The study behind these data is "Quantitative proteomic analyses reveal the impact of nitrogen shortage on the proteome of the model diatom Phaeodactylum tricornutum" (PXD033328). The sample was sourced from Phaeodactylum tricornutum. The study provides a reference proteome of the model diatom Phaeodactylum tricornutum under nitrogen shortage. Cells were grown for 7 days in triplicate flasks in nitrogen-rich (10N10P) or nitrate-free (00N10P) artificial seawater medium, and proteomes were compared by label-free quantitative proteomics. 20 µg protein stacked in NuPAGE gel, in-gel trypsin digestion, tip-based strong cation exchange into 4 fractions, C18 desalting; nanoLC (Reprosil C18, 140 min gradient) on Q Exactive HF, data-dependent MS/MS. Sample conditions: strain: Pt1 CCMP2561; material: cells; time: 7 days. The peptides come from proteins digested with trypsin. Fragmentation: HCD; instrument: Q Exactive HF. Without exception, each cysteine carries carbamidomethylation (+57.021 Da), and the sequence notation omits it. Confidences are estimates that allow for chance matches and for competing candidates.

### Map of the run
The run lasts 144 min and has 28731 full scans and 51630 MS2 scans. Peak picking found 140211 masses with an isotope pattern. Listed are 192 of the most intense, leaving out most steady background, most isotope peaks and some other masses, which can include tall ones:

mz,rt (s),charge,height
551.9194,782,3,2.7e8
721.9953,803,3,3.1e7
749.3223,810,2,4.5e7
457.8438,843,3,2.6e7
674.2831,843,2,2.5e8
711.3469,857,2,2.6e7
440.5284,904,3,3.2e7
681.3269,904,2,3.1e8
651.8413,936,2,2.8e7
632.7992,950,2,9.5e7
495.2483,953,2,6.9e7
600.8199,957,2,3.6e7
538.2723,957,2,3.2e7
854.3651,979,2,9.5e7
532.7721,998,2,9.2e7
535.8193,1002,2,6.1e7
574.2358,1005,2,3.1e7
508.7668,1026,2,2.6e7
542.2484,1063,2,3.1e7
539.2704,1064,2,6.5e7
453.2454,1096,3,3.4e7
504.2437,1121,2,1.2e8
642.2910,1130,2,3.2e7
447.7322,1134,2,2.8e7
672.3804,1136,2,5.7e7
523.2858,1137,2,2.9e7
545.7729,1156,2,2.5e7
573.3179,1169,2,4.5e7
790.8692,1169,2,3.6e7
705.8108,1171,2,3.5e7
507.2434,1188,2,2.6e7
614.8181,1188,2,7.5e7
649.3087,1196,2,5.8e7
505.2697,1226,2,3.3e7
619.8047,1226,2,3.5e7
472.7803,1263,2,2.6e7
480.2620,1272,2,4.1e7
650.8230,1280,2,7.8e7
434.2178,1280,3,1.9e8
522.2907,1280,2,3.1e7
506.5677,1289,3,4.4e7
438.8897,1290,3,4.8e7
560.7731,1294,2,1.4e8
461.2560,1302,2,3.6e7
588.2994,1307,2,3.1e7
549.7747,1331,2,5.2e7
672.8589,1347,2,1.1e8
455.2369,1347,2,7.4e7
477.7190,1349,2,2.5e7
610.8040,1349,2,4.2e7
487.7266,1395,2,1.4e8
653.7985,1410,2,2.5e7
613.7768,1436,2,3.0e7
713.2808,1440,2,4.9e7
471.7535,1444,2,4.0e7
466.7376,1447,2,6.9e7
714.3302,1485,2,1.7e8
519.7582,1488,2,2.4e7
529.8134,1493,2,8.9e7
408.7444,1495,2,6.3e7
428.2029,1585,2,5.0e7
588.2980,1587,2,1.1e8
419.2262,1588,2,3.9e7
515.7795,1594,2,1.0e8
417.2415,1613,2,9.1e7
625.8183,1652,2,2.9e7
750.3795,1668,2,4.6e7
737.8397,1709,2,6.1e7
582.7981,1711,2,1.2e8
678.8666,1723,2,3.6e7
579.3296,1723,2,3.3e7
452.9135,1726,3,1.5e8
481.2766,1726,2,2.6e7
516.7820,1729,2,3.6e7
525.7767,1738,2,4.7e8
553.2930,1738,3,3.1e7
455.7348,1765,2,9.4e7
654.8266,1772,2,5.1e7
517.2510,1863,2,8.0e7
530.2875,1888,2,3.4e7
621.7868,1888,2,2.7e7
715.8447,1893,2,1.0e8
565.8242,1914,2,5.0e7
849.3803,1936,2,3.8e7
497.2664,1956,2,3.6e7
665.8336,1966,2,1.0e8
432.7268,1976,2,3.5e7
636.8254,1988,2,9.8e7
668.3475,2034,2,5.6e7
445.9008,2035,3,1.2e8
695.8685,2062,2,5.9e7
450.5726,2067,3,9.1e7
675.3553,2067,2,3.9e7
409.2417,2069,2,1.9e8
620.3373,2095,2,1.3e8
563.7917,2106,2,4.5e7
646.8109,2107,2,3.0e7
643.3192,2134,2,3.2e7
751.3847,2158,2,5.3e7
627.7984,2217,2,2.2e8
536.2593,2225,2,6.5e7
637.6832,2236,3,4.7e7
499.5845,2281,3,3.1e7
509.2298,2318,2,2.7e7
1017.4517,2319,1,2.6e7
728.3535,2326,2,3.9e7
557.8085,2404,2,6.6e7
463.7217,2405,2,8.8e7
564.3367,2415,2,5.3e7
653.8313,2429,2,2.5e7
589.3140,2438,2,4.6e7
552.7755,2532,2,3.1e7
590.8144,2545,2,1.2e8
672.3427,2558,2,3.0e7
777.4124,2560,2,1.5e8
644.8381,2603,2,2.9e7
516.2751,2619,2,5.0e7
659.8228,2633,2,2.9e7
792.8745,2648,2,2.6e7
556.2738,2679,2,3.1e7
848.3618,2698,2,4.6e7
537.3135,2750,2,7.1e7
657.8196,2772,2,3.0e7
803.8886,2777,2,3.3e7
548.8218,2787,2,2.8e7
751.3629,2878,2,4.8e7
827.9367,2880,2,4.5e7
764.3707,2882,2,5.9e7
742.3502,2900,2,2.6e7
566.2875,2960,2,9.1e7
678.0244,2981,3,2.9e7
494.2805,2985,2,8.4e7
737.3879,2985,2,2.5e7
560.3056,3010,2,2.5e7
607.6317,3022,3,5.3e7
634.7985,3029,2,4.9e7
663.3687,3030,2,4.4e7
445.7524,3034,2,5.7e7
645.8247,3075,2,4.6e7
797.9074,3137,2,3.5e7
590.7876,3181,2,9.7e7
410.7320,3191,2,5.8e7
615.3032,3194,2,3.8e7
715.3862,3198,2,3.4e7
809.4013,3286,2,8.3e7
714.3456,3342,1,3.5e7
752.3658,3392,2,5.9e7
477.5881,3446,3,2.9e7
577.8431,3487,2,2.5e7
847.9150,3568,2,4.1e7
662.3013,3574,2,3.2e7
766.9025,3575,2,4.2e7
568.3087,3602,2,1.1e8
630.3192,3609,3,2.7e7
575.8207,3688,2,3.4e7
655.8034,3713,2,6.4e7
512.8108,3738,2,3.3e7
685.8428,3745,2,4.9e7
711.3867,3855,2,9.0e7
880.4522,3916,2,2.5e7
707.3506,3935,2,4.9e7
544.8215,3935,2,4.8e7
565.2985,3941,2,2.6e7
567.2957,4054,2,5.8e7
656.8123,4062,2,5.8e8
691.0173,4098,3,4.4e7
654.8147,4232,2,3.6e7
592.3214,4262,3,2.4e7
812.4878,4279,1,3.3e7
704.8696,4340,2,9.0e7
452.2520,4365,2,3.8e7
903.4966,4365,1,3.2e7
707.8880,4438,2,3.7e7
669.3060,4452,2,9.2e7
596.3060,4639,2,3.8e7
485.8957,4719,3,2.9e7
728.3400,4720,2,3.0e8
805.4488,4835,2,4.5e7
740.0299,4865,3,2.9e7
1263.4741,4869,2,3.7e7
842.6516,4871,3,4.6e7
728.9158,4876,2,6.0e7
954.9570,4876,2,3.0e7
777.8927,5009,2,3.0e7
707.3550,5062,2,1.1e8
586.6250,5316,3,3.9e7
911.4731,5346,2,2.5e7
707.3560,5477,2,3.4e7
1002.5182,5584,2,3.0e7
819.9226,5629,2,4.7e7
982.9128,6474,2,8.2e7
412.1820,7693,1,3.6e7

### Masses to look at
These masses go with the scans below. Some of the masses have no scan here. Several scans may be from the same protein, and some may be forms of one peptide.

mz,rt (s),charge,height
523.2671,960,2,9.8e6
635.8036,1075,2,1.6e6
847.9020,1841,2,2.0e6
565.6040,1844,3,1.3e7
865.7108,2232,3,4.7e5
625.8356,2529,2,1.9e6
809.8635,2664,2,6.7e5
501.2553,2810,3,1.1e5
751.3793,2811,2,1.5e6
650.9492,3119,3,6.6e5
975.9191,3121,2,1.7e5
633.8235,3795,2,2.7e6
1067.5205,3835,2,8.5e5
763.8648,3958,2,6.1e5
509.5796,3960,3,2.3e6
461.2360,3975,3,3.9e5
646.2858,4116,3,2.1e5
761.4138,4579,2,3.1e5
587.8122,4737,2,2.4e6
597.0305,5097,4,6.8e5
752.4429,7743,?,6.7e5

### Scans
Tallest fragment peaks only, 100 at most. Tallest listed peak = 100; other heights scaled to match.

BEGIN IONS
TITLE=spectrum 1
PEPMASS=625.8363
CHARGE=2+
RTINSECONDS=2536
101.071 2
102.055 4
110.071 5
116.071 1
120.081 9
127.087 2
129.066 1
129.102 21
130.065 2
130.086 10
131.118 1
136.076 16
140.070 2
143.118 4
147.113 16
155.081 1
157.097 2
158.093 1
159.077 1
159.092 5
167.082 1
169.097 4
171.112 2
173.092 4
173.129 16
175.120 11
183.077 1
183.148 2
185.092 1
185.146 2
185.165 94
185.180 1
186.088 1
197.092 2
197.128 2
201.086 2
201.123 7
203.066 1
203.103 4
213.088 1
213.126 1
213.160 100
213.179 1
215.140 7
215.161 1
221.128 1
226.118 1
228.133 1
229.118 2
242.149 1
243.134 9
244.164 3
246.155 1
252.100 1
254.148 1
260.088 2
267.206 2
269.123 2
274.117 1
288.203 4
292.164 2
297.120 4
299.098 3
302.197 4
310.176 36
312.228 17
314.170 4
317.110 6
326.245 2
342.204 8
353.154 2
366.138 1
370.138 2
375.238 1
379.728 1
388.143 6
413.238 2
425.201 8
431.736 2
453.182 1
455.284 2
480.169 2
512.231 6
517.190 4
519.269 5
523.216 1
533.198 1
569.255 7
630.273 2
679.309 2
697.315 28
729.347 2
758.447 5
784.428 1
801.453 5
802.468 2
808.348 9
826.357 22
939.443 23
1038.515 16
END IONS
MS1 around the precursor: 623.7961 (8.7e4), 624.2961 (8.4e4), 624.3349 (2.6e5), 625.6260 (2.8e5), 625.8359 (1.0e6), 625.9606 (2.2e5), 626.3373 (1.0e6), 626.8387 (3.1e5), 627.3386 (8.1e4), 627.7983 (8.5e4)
First choice: VLVLEAGGSDYK, probability 99%
Source protein: Glucose-methanol-choline oxidoreductase N-terminal domain-containing protein (PHATRDRAFT_1341, B7FSU6)
Labelled peaks: 213.160 -> b2 | 185.165 -> a2 | 310.176 -> y2 | 697.315 -> y7 | 939.443 -> y9 | 826.357 -> y8 | 129.102 -> y1-H2O | 312.228 -> b3 | 147.113 -> y1 | 136.076 -> immonium Y | 1038.515 -> y10 | 130.086 -> y1-NH3 | 243.134 -> int. LE | 808.348 -> y8-H2O | 342.204 -> int. VLE | 425.201 -> y3 | 215.140 -> int. LE-CO | 569.255 -> y5 | 317.110 -> int. GGSD | 512.231 -> y4 | 102.055 -> immonium E | 173.092 -> int. EA-CO | 314.170 -> int. LEA | 201.086 -> int. EA | 413.238 -> int. VLEA | 292.164 -> y2-H2O | 326.245 -> int. LVL | 101.071 -> int. AG-CO | 260.088 -> int. GSD | 455.284 -> int. LVLE | 679.309 -> y7-H2O | 183.077 -> int. EA-H2O | 129.066 -> int. AG | 186.088 -> int. AGG | 203.066 -> int. SD

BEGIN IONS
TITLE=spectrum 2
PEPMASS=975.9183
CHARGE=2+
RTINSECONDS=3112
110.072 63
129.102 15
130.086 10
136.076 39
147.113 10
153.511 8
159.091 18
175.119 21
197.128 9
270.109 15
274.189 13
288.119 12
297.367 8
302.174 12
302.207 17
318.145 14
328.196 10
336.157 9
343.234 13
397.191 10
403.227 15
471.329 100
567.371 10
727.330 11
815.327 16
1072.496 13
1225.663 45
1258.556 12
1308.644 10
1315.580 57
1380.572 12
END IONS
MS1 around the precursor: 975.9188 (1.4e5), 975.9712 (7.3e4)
First choice: DATFHGADGEWVM[Oxidation]DEVR, probability 90%
Source protein: Glucose-methanol-choline oxidoreductase N-terminal domain-containing protein (PHATRDRAFT_1341, B7FSU6)
Labelled peaks: 110.072 -> immonium H | 175.119 -> y1 | 159.091 -> immonium W | 815.327 -> b8 | 270.109 -> b3-H2O | 403.227 -> y3 | 274.189 -> y2 | 288.119 -> b3

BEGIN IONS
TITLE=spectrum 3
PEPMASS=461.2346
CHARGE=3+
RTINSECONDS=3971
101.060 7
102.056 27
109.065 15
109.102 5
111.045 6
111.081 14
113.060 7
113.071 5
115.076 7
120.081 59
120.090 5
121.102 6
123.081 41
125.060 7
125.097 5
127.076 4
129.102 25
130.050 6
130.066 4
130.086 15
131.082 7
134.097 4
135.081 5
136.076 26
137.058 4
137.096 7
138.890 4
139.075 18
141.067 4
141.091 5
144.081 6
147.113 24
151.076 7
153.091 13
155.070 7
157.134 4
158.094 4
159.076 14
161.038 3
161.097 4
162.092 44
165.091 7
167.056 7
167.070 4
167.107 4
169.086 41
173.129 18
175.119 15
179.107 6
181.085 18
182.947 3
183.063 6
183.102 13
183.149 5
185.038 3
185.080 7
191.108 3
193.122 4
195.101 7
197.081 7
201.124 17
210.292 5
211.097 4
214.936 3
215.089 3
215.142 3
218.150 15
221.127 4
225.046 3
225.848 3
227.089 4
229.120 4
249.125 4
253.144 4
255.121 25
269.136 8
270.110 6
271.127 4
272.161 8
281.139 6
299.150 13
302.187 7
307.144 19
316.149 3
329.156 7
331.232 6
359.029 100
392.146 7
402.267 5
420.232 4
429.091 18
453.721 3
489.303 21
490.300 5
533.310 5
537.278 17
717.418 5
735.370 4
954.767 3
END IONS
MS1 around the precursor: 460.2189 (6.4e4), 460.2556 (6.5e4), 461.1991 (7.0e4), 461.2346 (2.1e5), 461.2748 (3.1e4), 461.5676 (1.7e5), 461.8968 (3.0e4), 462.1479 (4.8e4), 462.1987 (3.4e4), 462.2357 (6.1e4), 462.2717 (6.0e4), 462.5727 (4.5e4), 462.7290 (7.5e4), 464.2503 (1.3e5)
First choice: GTETFEDISALAK, probability 99%
Source protein: Uncharacterized protein (PHATRDRAFT_48573, B7G7Q5)
Labelled peaks: 120.081 -> immonium F | 102.056 -> immonium E | 129.102 -> y1-H2O | 147.113 -> y1 | 489.303 -> y5 | 201.124 -> y2-NH3 | 130.086 -> y1-NH3 | 218.150 -> y2 | 159.076 -> b2 | 131.082 -> a2 | 331.232 -> y3 | 270.110 -> b3-H2O | 402.267 -> y4 | 717.418 -> y7 | 141.067 -> b2-H2O

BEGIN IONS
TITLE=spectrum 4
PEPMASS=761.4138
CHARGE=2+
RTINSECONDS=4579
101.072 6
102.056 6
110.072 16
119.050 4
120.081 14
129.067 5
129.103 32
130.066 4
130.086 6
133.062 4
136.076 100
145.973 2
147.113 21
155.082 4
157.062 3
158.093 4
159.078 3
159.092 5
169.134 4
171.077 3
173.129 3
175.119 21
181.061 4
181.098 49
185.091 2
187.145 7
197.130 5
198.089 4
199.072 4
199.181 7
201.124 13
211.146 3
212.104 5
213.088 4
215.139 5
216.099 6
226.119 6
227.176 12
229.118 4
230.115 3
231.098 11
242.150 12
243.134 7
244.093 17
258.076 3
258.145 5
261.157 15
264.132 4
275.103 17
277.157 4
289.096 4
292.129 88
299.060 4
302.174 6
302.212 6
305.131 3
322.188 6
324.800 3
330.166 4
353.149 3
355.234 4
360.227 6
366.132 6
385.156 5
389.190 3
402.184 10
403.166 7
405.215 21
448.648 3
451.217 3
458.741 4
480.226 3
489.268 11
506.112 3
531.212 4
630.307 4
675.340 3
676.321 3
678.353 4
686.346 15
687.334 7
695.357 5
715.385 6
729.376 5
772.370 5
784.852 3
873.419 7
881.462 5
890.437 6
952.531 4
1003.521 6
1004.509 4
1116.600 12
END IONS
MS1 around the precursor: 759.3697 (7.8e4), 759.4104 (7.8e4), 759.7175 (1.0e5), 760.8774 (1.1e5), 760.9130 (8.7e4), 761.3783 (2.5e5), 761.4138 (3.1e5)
First choice: YQILIQCLEVNK at M+1, probability 99%
Source protein: Uncharacterized protein (PHATRDRAFT_48573, B7G7Q5)
Labelled peaks: 136.076 -> immonium Y | 292.129 -> b2 | 129.103 -> y1-H2O | 405.215 -> b3 | 147.113 -> y1 | 275.103 -> b2-NH3 | 261.157 -> y2 | 1116.600 -> y9 | 489.268 -> y4 | 402.184 -> int. IQC | 873.419 -> y7-NH3 | 403.166 -> int. CLE | 101.072 -> immonium Q | 1003.521 -> y8 | 130.086 -> y1-NH3 | 360.227 -> y3 | 890.437 -> y7 | 102.056 -> immonium E | 385.156 -> int. CLE-H2O | 355.234 -> int. QIL | 264.132 -> a2

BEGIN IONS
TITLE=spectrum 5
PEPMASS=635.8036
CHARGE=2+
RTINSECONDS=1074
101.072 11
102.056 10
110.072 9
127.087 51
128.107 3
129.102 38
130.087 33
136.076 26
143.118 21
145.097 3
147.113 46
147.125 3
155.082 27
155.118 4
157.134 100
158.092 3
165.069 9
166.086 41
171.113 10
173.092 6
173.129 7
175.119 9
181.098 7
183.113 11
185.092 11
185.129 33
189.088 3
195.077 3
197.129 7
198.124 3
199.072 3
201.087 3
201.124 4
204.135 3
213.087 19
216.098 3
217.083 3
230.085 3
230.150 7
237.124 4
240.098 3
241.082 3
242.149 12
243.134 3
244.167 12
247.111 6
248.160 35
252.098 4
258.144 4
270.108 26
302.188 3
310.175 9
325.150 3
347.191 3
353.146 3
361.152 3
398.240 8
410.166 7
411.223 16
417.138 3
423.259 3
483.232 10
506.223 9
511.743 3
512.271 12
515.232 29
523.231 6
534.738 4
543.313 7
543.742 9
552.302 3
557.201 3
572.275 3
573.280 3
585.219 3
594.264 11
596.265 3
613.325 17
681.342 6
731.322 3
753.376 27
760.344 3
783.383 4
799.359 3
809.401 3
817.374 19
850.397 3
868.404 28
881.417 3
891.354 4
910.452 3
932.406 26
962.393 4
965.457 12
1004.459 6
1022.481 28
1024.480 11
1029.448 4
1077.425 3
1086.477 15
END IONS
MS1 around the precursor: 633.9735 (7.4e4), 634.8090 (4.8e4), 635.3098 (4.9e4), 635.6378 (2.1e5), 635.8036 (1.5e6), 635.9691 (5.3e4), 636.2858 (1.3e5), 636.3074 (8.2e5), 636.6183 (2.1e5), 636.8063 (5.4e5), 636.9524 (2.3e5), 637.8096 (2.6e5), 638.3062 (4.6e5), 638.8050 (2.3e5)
First choice: ALGPDGM[Oxidation]TTYTK, probability 99%
Source protein: Glucose-methanol-choline oxidoreductase N-terminal domain-containing protein (PHATRDRAFT_1341, B7FSU6)
Labelled peaks: 157.134 -> a2 | 127.087 -> int. GP-CO | 147.113 -> y1 | 129.102 -> y1-H2O | 248.160 -> y2 | 130.087 -> y1-NH3 | 185.129 -> b2 | 515.232 -> y9^2 | 1022.481 -> y10-CH4SO | 868.404 -> y8-CH4SO | 155.082 -> int. GP | 753.376 -> y7-CH4SO | 932.406 -> y8 | 270.108 -> int. GPD | 136.076 -> immonium Y | 143.118 -> int. LG-CO | 817.374 -> y7 | 213.087 -> int. PD | 613.325 -> y5 | 411.223 -> y3 | 1086.477 -> y10 | 965.457 -> y9-CH4SO | 512.271 -> y4 | 242.149 -> b3 | 185.092 -> int. PD-CO | 171.113 -> int. LG | 483.232 -> y9-CH4SO^2 | 506.223 -> y9-H2O^2 | 543.742 -> y10^2 | 230.150 -> y2-H2O | 1029.448 -> y9 | 534.738 -> y10-H2O^2 | 760.344 -> y6 | 799.359 -> y7-H2O | 511.743 -> y10-CH4SO^2

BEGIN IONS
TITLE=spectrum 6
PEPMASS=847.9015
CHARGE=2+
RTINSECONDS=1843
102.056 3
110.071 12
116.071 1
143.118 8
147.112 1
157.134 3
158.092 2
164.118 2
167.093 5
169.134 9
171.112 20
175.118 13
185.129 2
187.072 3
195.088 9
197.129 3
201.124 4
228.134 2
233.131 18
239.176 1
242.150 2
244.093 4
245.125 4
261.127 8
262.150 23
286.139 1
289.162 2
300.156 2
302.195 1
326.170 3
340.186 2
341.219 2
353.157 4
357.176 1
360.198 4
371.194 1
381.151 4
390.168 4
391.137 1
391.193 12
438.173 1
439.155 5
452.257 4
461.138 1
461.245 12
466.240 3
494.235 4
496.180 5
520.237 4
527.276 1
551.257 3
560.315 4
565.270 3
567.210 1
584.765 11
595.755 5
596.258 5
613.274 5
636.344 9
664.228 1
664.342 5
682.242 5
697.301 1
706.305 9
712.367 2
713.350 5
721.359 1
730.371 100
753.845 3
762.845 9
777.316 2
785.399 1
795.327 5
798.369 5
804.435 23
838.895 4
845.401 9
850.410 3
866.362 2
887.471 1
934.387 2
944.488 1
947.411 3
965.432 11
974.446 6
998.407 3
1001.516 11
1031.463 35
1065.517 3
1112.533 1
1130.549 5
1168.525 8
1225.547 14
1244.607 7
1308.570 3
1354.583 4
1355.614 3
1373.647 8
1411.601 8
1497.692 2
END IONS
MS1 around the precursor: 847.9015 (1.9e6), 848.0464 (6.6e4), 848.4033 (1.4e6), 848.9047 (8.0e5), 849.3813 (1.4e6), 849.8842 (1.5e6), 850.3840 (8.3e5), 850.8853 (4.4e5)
First choice: VALGEGHGEDPLEESR, probability 99%
Source protein: Uncharacterized protein (PHATRDRAFT_48573, B7G7Q5)
Labelled peaks: 730.371 -> y6 | 1031.463 -> y9 | 262.150 -> y2 | 171.112 -> b2 | 1225.547 -> y11 | 175.118 -> y1 | 391.193 -> y3 | 110.071 -> immonium H | 584.765 -> y10^2 | 965.432 -> b10 | 636.344 -> a7 | 762.845 -> y14^2 | 195.088 -> int. GH | 845.401 -> y7 | 706.305 -> y13^2 | 143.118 -> a2 | 1168.525 -> y10 | 1411.601 -> y13 | 974.446 -> y8 | 713.350 -> y6-NH3 | 439.155 -> int. HGED | 664.342 -> b7 | 613.274 -> y11^2 | 798.369 -> y15^2 | 167.093 -> int. GH-CO | 381.151 -> int. GEGH | 520.237 -> y4 | 244.093 -> int. GEG | 452.257 -> b5-H2O | 245.125 -> y2-NH3 | 838.895 -> precursor-H2O^2 | 1354.583 -> y12 | 753.845 -> y14-H2O^2 | 102.056 -> immonium E | 947.411 -> b10-H2O | 157.134 -> int. AL-CO | 187.072 -> int. GE | 850.410 -> b9 | 326.170 -> int. DPL | 242.150 -> int. ALG | 300.156 -> int. LGE | 185.129 -> int. AL | 340.186 -> int. PLE | 341.219 -> b4 | 158.092 -> y1-NH3 | 712.367 -> y6-H2O | 721.359 -> b8 | 371.194 -> int. ALGE | 357.176 -> int. LGEG | 697.301 -> y13-H2O^2 | 527.276 -> b6

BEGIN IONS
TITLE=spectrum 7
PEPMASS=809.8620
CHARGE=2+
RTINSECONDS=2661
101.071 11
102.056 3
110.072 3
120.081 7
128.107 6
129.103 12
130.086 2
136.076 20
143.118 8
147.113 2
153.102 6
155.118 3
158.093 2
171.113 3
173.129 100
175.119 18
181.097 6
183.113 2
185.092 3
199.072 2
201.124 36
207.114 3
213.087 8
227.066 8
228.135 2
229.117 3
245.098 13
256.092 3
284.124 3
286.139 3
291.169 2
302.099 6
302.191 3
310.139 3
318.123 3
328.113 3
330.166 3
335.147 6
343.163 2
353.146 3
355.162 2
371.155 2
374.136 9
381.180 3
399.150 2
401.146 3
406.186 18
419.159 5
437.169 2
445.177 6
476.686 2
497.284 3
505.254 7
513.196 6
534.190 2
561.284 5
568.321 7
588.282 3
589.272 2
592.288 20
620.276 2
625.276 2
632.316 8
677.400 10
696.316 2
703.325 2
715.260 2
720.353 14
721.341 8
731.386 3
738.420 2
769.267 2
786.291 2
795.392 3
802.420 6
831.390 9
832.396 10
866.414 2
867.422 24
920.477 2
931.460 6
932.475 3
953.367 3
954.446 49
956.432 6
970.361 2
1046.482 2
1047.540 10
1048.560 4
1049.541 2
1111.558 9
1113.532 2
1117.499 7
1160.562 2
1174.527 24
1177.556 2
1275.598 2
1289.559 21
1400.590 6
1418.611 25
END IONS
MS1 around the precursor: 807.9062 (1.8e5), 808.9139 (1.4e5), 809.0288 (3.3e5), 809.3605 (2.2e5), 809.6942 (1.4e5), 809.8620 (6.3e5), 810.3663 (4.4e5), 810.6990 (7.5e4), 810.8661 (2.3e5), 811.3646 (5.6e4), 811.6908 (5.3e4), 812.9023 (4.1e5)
First choice: TVEDGYSFQSVACR, probability 99%
Source protein: Glucose-methanol-choline oxidoreductase N-terminal domain-containing protein (PHATRDRAFT_1341, B7FSU6)
Labelled peaks: 173.129 -> a2 | 954.446 -> y8 | 201.124 -> b2 | 1418.611 -> y12 | 867.422 -> y7 | 1174.527 -> y10 | 1289.559 -> y11 | 592.288 -> y5 | 136.076 -> immonium Y | 406.186 -> y3 | 175.119 -> y1 | 720.353 -> y6 | 101.071 -> immonium Q | 143.118 -> int. VA-CO | 1117.499 -> y9 | 120.081 -> immonium F | 505.254 -> y4 | 302.099 -> int. EDG | 1400.590 -> y12-H2O | 335.147 -> y2 | 171.113 -> int. VA | 229.117 -> int. VE | 330.166 -> b3 | 102.056 -> immonium E | 318.123 -> y2-NH3 | 703.325 -> y6-NH3 | 183.113 -> b2-H2O | 158.093 -> y1-NH3

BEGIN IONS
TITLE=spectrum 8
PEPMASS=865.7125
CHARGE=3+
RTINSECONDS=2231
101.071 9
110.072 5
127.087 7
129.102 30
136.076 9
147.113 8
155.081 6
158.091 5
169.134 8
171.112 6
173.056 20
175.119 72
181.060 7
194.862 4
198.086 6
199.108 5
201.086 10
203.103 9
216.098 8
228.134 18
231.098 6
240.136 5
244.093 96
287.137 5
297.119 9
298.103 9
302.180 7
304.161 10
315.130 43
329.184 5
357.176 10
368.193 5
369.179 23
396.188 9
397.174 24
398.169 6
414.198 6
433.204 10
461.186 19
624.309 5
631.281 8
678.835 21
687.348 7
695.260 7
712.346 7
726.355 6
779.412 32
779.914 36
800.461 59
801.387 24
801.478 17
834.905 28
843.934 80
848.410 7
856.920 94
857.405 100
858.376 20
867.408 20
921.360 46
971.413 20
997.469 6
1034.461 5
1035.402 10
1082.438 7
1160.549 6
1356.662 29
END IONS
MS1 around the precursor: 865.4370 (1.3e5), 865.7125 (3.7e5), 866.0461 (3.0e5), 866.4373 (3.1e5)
First choice: QDAVLNLKDESM[Oxidation]AENPEM[Oxidation]DEER, probability 90%
Source protein: Uncharacterized protein (PHATRDRAFT_48573, B7G7Q5)
Labelled peaks: 244.093 -> b2 | 175.119 -> y1 | 921.360 -> y7 | 315.130 -> b3 | 397.174 -> b4-NH3 | 461.186 -> y7^2 | 1035.402 -> y8 | 304.161 -> y2 | 433.204 -> y3 | 298.103 -> b3-NH3 | 396.188 -> b4-H2O | 297.119 -> b3-H2O | 101.071 -> a1 | 216.098 -> a2 | 695.260 -> y5 | 414.198 -> b4 | 287.137 -> a3 | 158.091 -> y1-NH3

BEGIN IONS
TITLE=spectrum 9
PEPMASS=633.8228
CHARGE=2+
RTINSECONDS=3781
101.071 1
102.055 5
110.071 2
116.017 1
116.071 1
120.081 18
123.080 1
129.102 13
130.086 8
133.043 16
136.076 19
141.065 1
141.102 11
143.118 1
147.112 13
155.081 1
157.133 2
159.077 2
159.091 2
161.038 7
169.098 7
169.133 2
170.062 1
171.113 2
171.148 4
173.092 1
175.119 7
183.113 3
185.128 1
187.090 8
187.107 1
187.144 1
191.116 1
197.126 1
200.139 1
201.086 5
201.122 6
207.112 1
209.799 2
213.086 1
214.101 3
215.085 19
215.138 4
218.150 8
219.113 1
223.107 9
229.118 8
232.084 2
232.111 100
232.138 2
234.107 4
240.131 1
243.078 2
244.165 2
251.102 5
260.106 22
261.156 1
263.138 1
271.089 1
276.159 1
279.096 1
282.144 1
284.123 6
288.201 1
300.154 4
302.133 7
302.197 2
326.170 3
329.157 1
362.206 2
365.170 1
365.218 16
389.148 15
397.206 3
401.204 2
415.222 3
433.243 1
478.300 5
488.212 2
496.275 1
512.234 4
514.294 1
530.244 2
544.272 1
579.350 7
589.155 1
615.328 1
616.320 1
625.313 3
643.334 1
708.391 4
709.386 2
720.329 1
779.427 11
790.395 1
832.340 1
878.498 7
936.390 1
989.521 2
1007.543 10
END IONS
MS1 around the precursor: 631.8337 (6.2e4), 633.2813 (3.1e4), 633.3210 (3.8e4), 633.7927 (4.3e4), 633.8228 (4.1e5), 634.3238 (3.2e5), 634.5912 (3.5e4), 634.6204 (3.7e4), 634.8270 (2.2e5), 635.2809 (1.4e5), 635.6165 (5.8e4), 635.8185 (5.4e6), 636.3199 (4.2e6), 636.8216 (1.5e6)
First choice: CVEVAETLFAK, probability 99%
Source protein: Uncharacterized protein (PHATRDRAFT_48573, B7G7Q5)
Labelled peaks: 232.111 -> a2 | 260.106 -> b2 | 120.081 -> immonium F | 133.043 -> a1 | 365.218 -> y3 | 389.148 -> b3 | 129.102 -> y1-H2O | 147.112 -> y1 | 779.427 -> y7 | 1007.543 -> y9 | 130.086 -> y1-NH3 | 218.150 -> y2 | 229.118 -> int. VE | 878.498 -> y8 | 579.350 -> y5 | 302.133 -> int. AET | 201.122 -> y2-NH3 | 284.123 -> int. AET-H2O | 478.300 -> y4 | 201.086 -> int. AE | 102.055 -> immonium E | 300.154 -> int. EVA | 708.391 -> y6 | 215.138 -> int. TL | 625.313 -> precursor-NH3^2 | 401.204 -> int. VAET | 362.206 -> int. TLF | 171.113 -> int. VA | 488.212 -> b4 | 989.521 -> y9-H2O | 197.126 -> int. TL-H2O | 219.113 -> int. FA | 282.144 -> int. EVA-H2O | 187.144 -> int. TL-CO | 143.118 -> int. VA-CO | 173.092 -> int. AE-CO | 433.243 -> int. TLFA | 200.139 -> y2-H2O | 191.116 -> int. FA-CO

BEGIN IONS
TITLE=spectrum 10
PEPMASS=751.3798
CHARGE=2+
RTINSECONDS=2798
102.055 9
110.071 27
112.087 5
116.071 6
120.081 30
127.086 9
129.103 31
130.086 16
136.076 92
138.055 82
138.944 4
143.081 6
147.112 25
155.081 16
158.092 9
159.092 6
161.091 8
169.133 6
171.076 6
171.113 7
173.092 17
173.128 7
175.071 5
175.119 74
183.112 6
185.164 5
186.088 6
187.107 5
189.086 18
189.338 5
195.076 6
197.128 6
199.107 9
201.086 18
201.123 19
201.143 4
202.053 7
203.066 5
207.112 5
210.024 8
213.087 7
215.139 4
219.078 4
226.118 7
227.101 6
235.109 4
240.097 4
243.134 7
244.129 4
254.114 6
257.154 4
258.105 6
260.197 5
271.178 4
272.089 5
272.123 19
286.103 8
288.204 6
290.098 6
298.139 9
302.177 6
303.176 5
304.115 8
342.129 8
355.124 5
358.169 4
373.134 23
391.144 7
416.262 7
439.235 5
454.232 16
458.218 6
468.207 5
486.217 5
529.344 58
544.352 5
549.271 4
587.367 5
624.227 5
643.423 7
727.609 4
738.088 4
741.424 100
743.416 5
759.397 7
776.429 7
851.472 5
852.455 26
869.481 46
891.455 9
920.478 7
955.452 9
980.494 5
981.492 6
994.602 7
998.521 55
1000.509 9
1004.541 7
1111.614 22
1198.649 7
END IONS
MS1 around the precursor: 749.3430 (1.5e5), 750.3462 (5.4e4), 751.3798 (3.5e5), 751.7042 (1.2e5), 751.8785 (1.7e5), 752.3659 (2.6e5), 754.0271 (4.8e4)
First choice: TSDSLEQPDLQIR, probability 99%
Source protein: Glucose-methanol-choline oxidoreductase N-terminal domain-containing protein (PHATRDRAFT_1341, B7FSU6)
Labelled peaks: 741.424 -> y6 | 175.119 -> y1 | 529.344 -> y4 | 998.521 -> y8 | 869.481 -> y7 | 852.455 -> y7-NH3 | 373.134 -> b4-H2O | 1111.614 -> y9 | 189.086 -> b2 | 454.232 -> int. QPDL | 158.092 -> y1-NH3 | 102.055 -> immonium E | 304.115 -> b3 | 286.103 -> b3-H2O | 161.091 -> a2 | 1198.649 -> y10 | 391.144 -> b4 | 416.262 -> y3 | 171.076 -> b2-H2O | 981.492 -> y8-NH3 | 288.204 -> y2 | 290.098 -> int. SDS | 272.089 -> int. SDS-H2O | 486.217 -> b5-H2O | 851.472 -> y7-H2O | 112.087 -> immonium R-NH3 | 271.178 -> y2-NH3

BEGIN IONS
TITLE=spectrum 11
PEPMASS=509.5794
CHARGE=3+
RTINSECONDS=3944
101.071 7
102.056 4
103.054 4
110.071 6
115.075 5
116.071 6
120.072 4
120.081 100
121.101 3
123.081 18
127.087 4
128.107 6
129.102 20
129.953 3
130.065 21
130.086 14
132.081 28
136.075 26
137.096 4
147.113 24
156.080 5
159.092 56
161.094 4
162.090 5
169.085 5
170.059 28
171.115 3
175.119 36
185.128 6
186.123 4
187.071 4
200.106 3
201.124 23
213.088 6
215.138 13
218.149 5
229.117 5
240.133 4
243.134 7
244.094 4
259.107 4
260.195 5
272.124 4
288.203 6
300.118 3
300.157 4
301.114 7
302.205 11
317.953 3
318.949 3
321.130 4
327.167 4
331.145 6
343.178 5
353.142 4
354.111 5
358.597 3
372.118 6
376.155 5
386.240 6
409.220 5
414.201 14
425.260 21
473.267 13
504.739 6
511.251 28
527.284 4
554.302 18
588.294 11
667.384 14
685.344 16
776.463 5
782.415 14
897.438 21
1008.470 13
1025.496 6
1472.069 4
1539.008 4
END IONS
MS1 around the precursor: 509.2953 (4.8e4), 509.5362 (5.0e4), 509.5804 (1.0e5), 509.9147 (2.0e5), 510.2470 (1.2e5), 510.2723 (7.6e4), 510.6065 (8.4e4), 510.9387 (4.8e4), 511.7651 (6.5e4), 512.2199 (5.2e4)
First choice: WSDLQDDLEHIR, probability 99%
Source protein: Uncharacterized protein (PHATRDRAFT_48573, B7G7Q5)
Labelled peaks: 159.092 -> immonium W | 175.119 -> y1 | 425.260 -> y3 | 897.438 -> y7 | 554.302 -> y4 | 782.415 -> y6 | 667.384 -> y5 | 1008.470 -> y8-NH3 | 101.071 -> immonium Q | 504.739 -> y8-NH3^2 | 1025.496 -> y8 | 110.071 -> immonium H | 288.203 -> y2 | 102.056 -> immonium E

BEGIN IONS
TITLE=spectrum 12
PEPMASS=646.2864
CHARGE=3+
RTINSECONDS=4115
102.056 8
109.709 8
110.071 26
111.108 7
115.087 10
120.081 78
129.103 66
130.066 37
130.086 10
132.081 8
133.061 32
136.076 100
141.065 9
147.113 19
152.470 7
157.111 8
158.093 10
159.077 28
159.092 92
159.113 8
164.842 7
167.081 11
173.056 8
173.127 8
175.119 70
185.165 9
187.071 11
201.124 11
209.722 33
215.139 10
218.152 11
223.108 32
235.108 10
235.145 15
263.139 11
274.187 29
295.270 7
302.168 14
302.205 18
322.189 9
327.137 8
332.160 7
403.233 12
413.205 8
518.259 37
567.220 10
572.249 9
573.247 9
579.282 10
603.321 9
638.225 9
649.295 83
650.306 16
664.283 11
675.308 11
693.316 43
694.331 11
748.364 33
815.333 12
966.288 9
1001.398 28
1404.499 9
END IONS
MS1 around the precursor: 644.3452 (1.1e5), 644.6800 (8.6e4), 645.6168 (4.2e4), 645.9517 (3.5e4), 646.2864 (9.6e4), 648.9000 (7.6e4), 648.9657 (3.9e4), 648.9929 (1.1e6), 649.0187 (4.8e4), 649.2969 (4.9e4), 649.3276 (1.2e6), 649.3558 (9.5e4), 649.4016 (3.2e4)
First choice: DATFHGADGEWVMDEVR at M+2, probability 99%
Source protein: Glucose-methanol-choline oxidoreductase N-terminal domain-containing protein (PHATRDRAFT_1341, B7FSU6)
Labelled peaks: 159.092 -> immonium W | 649.295 -> y5 | 120.081 -> immonium F | 175.119 -> y1 | 518.259 -> y4 | 748.364 -> y6 | 274.187 -> y2 | 1001.398 -> b10 | 159.077 -> a2 | 110.071 -> immonium H | 815.333 -> b8 | 403.233 -> y3 | 187.071 -> b2 | 158.093 -> y1-NH3 | 573.247 -> b5 M+1 | 572.249 -> b5 | 102.056 -> immonium E | 173.056 -> int. DG

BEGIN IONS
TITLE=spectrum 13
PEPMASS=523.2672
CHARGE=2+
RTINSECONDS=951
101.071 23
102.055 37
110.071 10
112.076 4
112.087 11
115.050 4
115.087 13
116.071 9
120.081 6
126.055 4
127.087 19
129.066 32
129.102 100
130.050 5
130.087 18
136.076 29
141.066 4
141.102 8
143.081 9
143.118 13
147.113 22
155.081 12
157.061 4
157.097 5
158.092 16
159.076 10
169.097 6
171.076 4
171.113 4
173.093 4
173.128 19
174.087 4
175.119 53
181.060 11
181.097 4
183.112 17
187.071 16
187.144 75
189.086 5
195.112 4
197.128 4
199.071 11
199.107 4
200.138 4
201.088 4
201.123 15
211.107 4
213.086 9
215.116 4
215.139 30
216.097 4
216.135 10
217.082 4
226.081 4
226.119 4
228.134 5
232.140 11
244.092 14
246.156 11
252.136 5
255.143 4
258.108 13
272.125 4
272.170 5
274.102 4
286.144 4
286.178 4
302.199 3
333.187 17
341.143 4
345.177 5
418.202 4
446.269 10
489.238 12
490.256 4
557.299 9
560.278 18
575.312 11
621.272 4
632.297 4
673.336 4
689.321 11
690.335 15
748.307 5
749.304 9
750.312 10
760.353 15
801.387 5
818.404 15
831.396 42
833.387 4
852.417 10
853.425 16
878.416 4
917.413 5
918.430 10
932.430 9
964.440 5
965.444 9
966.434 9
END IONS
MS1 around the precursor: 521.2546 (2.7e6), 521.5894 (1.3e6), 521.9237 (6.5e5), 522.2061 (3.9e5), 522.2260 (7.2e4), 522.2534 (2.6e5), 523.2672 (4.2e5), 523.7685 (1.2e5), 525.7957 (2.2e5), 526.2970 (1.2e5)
First choice: TLAAEAAGEGR, probability 99%
Source protein: Uncharacterized protein (PHATRDRAFT_48573, B7G7Q5)
Labelled peaks: 187.144 -> a2 | 175.119 -> y1 | 831.396 -> y9 | 102.055 -> immonium E | 215.139 -> b2 | 560.278 -> y6 | 158.092 -> y1-NH3 | 760.353 -> y8 | 244.092 -> int. GEG | 258.108 -> int. AGE | 489.238 -> y5 | 232.140 -> y2 | 689.321 -> y7 | 112.087 -> immonium R-NH3 | 557.299 -> b6 | 418.202 -> y4 | 272.125 -> y6-NH3^2 | 197.128 -> b2-H2O | 286.178 -> b3 | 226.081 -> int. GEG-H2O | 215.116 -> y2-NH3

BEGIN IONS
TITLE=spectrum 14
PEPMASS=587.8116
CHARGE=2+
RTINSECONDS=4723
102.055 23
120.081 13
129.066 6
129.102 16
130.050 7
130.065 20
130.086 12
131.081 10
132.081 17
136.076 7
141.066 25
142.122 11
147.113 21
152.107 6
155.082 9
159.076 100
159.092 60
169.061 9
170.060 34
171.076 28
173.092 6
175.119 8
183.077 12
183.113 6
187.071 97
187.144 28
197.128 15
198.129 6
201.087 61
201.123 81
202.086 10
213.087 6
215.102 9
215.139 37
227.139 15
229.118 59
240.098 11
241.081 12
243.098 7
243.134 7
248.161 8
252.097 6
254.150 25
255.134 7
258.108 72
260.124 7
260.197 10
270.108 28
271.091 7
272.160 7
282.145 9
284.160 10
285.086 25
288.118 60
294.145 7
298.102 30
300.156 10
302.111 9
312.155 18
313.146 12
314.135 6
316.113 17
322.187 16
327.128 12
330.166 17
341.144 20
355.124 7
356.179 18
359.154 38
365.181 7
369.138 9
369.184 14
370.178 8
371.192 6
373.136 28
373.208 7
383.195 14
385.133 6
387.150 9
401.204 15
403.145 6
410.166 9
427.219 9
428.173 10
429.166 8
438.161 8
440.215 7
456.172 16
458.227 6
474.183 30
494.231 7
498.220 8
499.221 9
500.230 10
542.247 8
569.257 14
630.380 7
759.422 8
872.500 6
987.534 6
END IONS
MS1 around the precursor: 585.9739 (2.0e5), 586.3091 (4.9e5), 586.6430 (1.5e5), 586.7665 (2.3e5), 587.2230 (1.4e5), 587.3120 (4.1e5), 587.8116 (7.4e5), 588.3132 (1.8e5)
First choice: WDLEEQILK at M+1, probability 90%
Source protein: Uncharacterized protein (PHATRDRAFT_48573, B7G7Q5)
Labelled peaks: 159.092 -> immonium W | 102.055 -> immonium E | 147.113 -> y1 | 129.102 -> y1-H2O | 130.086 -> y1-NH3 | 260.197 -> y2 | 302.111 -> b2 | 759.422 -> y6 | 630.380 -> y5 | 987.534 -> y8 | 872.500 -> y7

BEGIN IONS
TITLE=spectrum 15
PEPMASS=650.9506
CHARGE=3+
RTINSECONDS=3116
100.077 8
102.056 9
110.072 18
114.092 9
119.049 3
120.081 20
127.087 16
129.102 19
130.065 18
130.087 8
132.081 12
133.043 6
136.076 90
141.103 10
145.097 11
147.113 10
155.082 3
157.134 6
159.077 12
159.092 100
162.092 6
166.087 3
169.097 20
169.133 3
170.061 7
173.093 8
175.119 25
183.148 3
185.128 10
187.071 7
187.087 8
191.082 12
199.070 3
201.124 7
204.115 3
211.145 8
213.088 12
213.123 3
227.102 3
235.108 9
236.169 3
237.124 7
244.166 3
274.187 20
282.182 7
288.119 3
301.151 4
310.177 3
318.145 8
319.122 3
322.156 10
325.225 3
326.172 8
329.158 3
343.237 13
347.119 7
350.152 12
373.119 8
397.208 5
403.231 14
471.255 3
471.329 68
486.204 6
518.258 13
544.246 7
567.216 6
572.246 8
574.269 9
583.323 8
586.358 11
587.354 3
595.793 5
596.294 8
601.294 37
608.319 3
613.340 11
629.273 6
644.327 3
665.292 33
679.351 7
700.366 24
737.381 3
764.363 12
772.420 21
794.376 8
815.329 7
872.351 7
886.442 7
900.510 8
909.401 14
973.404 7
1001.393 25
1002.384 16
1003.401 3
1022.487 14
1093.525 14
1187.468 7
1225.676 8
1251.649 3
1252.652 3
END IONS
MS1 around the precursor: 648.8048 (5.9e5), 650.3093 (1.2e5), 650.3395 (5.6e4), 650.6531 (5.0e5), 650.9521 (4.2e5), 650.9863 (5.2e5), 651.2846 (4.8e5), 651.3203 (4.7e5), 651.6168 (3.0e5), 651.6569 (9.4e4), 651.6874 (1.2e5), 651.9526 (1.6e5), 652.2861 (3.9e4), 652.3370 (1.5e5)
Same neutral mass as scan 2, at another charge and at about the same time. Shared peaks include that scan's b3, b8, y1, y2 and y3.
First choice: DATFHGADGEWVM[Oxidation]DEVR, probability 99%
Source protein: Glucose-methanol-choline oxidoreductase N-terminal domain-containing protein (PHATRDRAFT_1341, B7FSU6)
Labelled peaks: 159.092 -> immonium W | 601.294 -> y5-CH4SO | 665.292 -> y5 | 1001.393 -> b10 | 175.119 -> y1 | 700.366 -> y6-CH4SO | 274.187 -> y2 | 120.081 -> immonium F | 110.072 -> immonium H | 909.401 -> y16-H2O^2 | 403.231 -> y3 | 518.258 -> y4 | 764.363 -> y6 | 159.077 -> a2 | 102.056 -> immonium E | 572.246 -> b5 | 1187.468 -> b11 | 973.404 -> a10 | 872.351 -> b9 | 187.071 -> b2 | 886.442 -> y7-CH4SO | 815.329 -> b8 | 629.273 -> b6 | 288.119 -> b3

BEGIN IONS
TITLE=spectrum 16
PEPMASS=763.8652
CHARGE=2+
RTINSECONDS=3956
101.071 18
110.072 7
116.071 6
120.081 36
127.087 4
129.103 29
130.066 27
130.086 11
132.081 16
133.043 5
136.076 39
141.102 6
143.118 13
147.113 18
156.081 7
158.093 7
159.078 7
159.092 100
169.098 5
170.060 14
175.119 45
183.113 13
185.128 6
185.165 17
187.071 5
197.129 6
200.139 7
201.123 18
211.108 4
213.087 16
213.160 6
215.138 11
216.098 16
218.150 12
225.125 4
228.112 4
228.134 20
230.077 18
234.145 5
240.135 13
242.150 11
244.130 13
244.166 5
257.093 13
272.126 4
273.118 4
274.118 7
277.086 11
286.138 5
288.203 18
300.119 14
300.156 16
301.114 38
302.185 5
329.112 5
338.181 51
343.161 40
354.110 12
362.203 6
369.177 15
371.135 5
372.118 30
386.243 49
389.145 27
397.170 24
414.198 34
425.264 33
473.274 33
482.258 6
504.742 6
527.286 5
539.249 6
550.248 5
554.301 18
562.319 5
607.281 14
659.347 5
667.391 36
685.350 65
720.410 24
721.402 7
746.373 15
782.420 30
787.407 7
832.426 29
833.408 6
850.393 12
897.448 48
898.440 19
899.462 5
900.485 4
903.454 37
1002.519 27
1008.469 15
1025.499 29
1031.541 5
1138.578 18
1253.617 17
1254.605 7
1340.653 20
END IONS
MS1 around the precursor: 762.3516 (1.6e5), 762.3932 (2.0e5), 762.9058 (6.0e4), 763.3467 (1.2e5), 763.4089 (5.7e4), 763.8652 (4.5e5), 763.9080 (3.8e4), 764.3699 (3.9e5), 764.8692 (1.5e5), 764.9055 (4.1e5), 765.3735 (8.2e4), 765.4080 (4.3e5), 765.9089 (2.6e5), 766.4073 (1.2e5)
The same neutral mass as scan 11, at another charge and at about the same time. Recurring here: that scan's y1, y2, y3, y4, y5, y6, y7 and y8.
First choice: WSDLQDDLEHIR, probability 99%
Source protein: Uncharacterized protein (PHATRDRAFT_48573, B7G7Q5)
Labelled peaks: 159.092 -> immonium W | 897.448 -> y7 | 175.119 -> y1 | 667.391 -> y5 | 425.264 -> y3 | 782.420 -> y6 | 1025.499 -> y8 | 389.145 -> b3 | 1340.653 -> y11 | 554.301 -> y4 | 288.203 -> y2 | 101.071 -> immonium Q | 1138.578 -> y9 | 1253.617 -> y10 | 1008.469 -> y8-NH3 | 158.093 -> y1-NH3 | 274.118 -> b2 | 110.072 -> immonium H | 504.742 -> y8-NH3^2 | 371.135 -> b3-H2O

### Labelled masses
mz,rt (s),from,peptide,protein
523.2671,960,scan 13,TLAAEAAGEGR,Uncharacterized protein (B7G7Q5)
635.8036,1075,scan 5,ALGPDGM[Oxidation]TTYTK,Glucose-methanol-choline oxidoreductase N-terminal domain-containing protein (B7FSU6)
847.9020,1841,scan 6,VALGEGHGEDPLEESR,Uncharacterized protein (B7G7Q5)
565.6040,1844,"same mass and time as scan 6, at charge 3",VALGEGHGEDPLEESR,Uncharacterized protein (B7G7Q5)
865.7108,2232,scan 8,QDAVLNLKDESM[Oxidation]AENPEM[Oxidation]DEER,Uncharacterized protein (B7G7Q5)
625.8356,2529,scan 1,VLVLEAGGSDYK,Glucose-methanol-choline oxidoreductase N-terminal domain-containing protein (B7FSU6)
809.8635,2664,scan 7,TVEDGYSFQSVACR,Glucose-methanol-choline oxidoreductase N-terminal domain-containing protein (B7FSU6)
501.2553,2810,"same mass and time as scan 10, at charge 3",TSDSLEQPDLQIR,Glucose-methanol-choline oxidoreductase N-terminal domain-containing protein (B7FSU6)
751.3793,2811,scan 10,TSDSLEQPDLQIR,Glucose-methanol-choline oxidoreductase N-terminal domain-containing protein (B7FSU6)
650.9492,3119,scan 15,DATFHGADGEWVM[Oxidation]DEVR,Glucose-methanol-choline oxidoreductase N-terminal domain-containing protein (B7FSU6)
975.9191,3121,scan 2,DATFHGADGEWVM[Oxidation]DEVR,Glucose-methanol-choline oxidoreductase N-terminal domain-containing protein (B7FSU6)
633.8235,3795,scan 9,CVEVAETLFAK,Uncharacterized protein (B7G7Q5)
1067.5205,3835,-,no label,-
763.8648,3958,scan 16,WSDLQDDLEHIR,Uncharacterized protein (B7G7Q5)
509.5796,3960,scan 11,WSDLQDDLEHIR,Uncharacterized protein (B7G7Q5)
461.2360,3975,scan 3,GTETFEDISALAK,Uncharacterized protein (B7G7Q5)
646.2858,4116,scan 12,DATFHGADGEWVMDEVR at M+2,Glucose-methanol-choline oxidoreductase N-terminal domain-containing protein (B7FSU6)
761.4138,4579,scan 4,YQILIQCLEVNK at M+1,Uncharacterized protein (B7G7Q5)
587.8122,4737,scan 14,WDLEEQILK at M+1,Uncharacterized protein (B7G7Q5)
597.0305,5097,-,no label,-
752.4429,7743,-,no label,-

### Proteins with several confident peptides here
- Scans 1, 2, 5, 7, 10, 12 and 15: 5 peptides of Glucose-methanol-choline oxidoreductase N-terminal domain-containing protein (PHATRDRAFT_1341, B7FSU6). These scans cover residues 27-38, 128-144, 350-362, 368-379 and 385-398 of its 540 residues.
- Scans 3, 4, 6, 8, 9, 11, 13, 14 and 16: 8 peptides of Uncharacterized protein (PHATRDRAFT_48573, B7G7Q5). These scans cover residues 266-277, 283-304, 314-325, 332-340, 368-378, 386-398 and 492-518 of its 648 residues.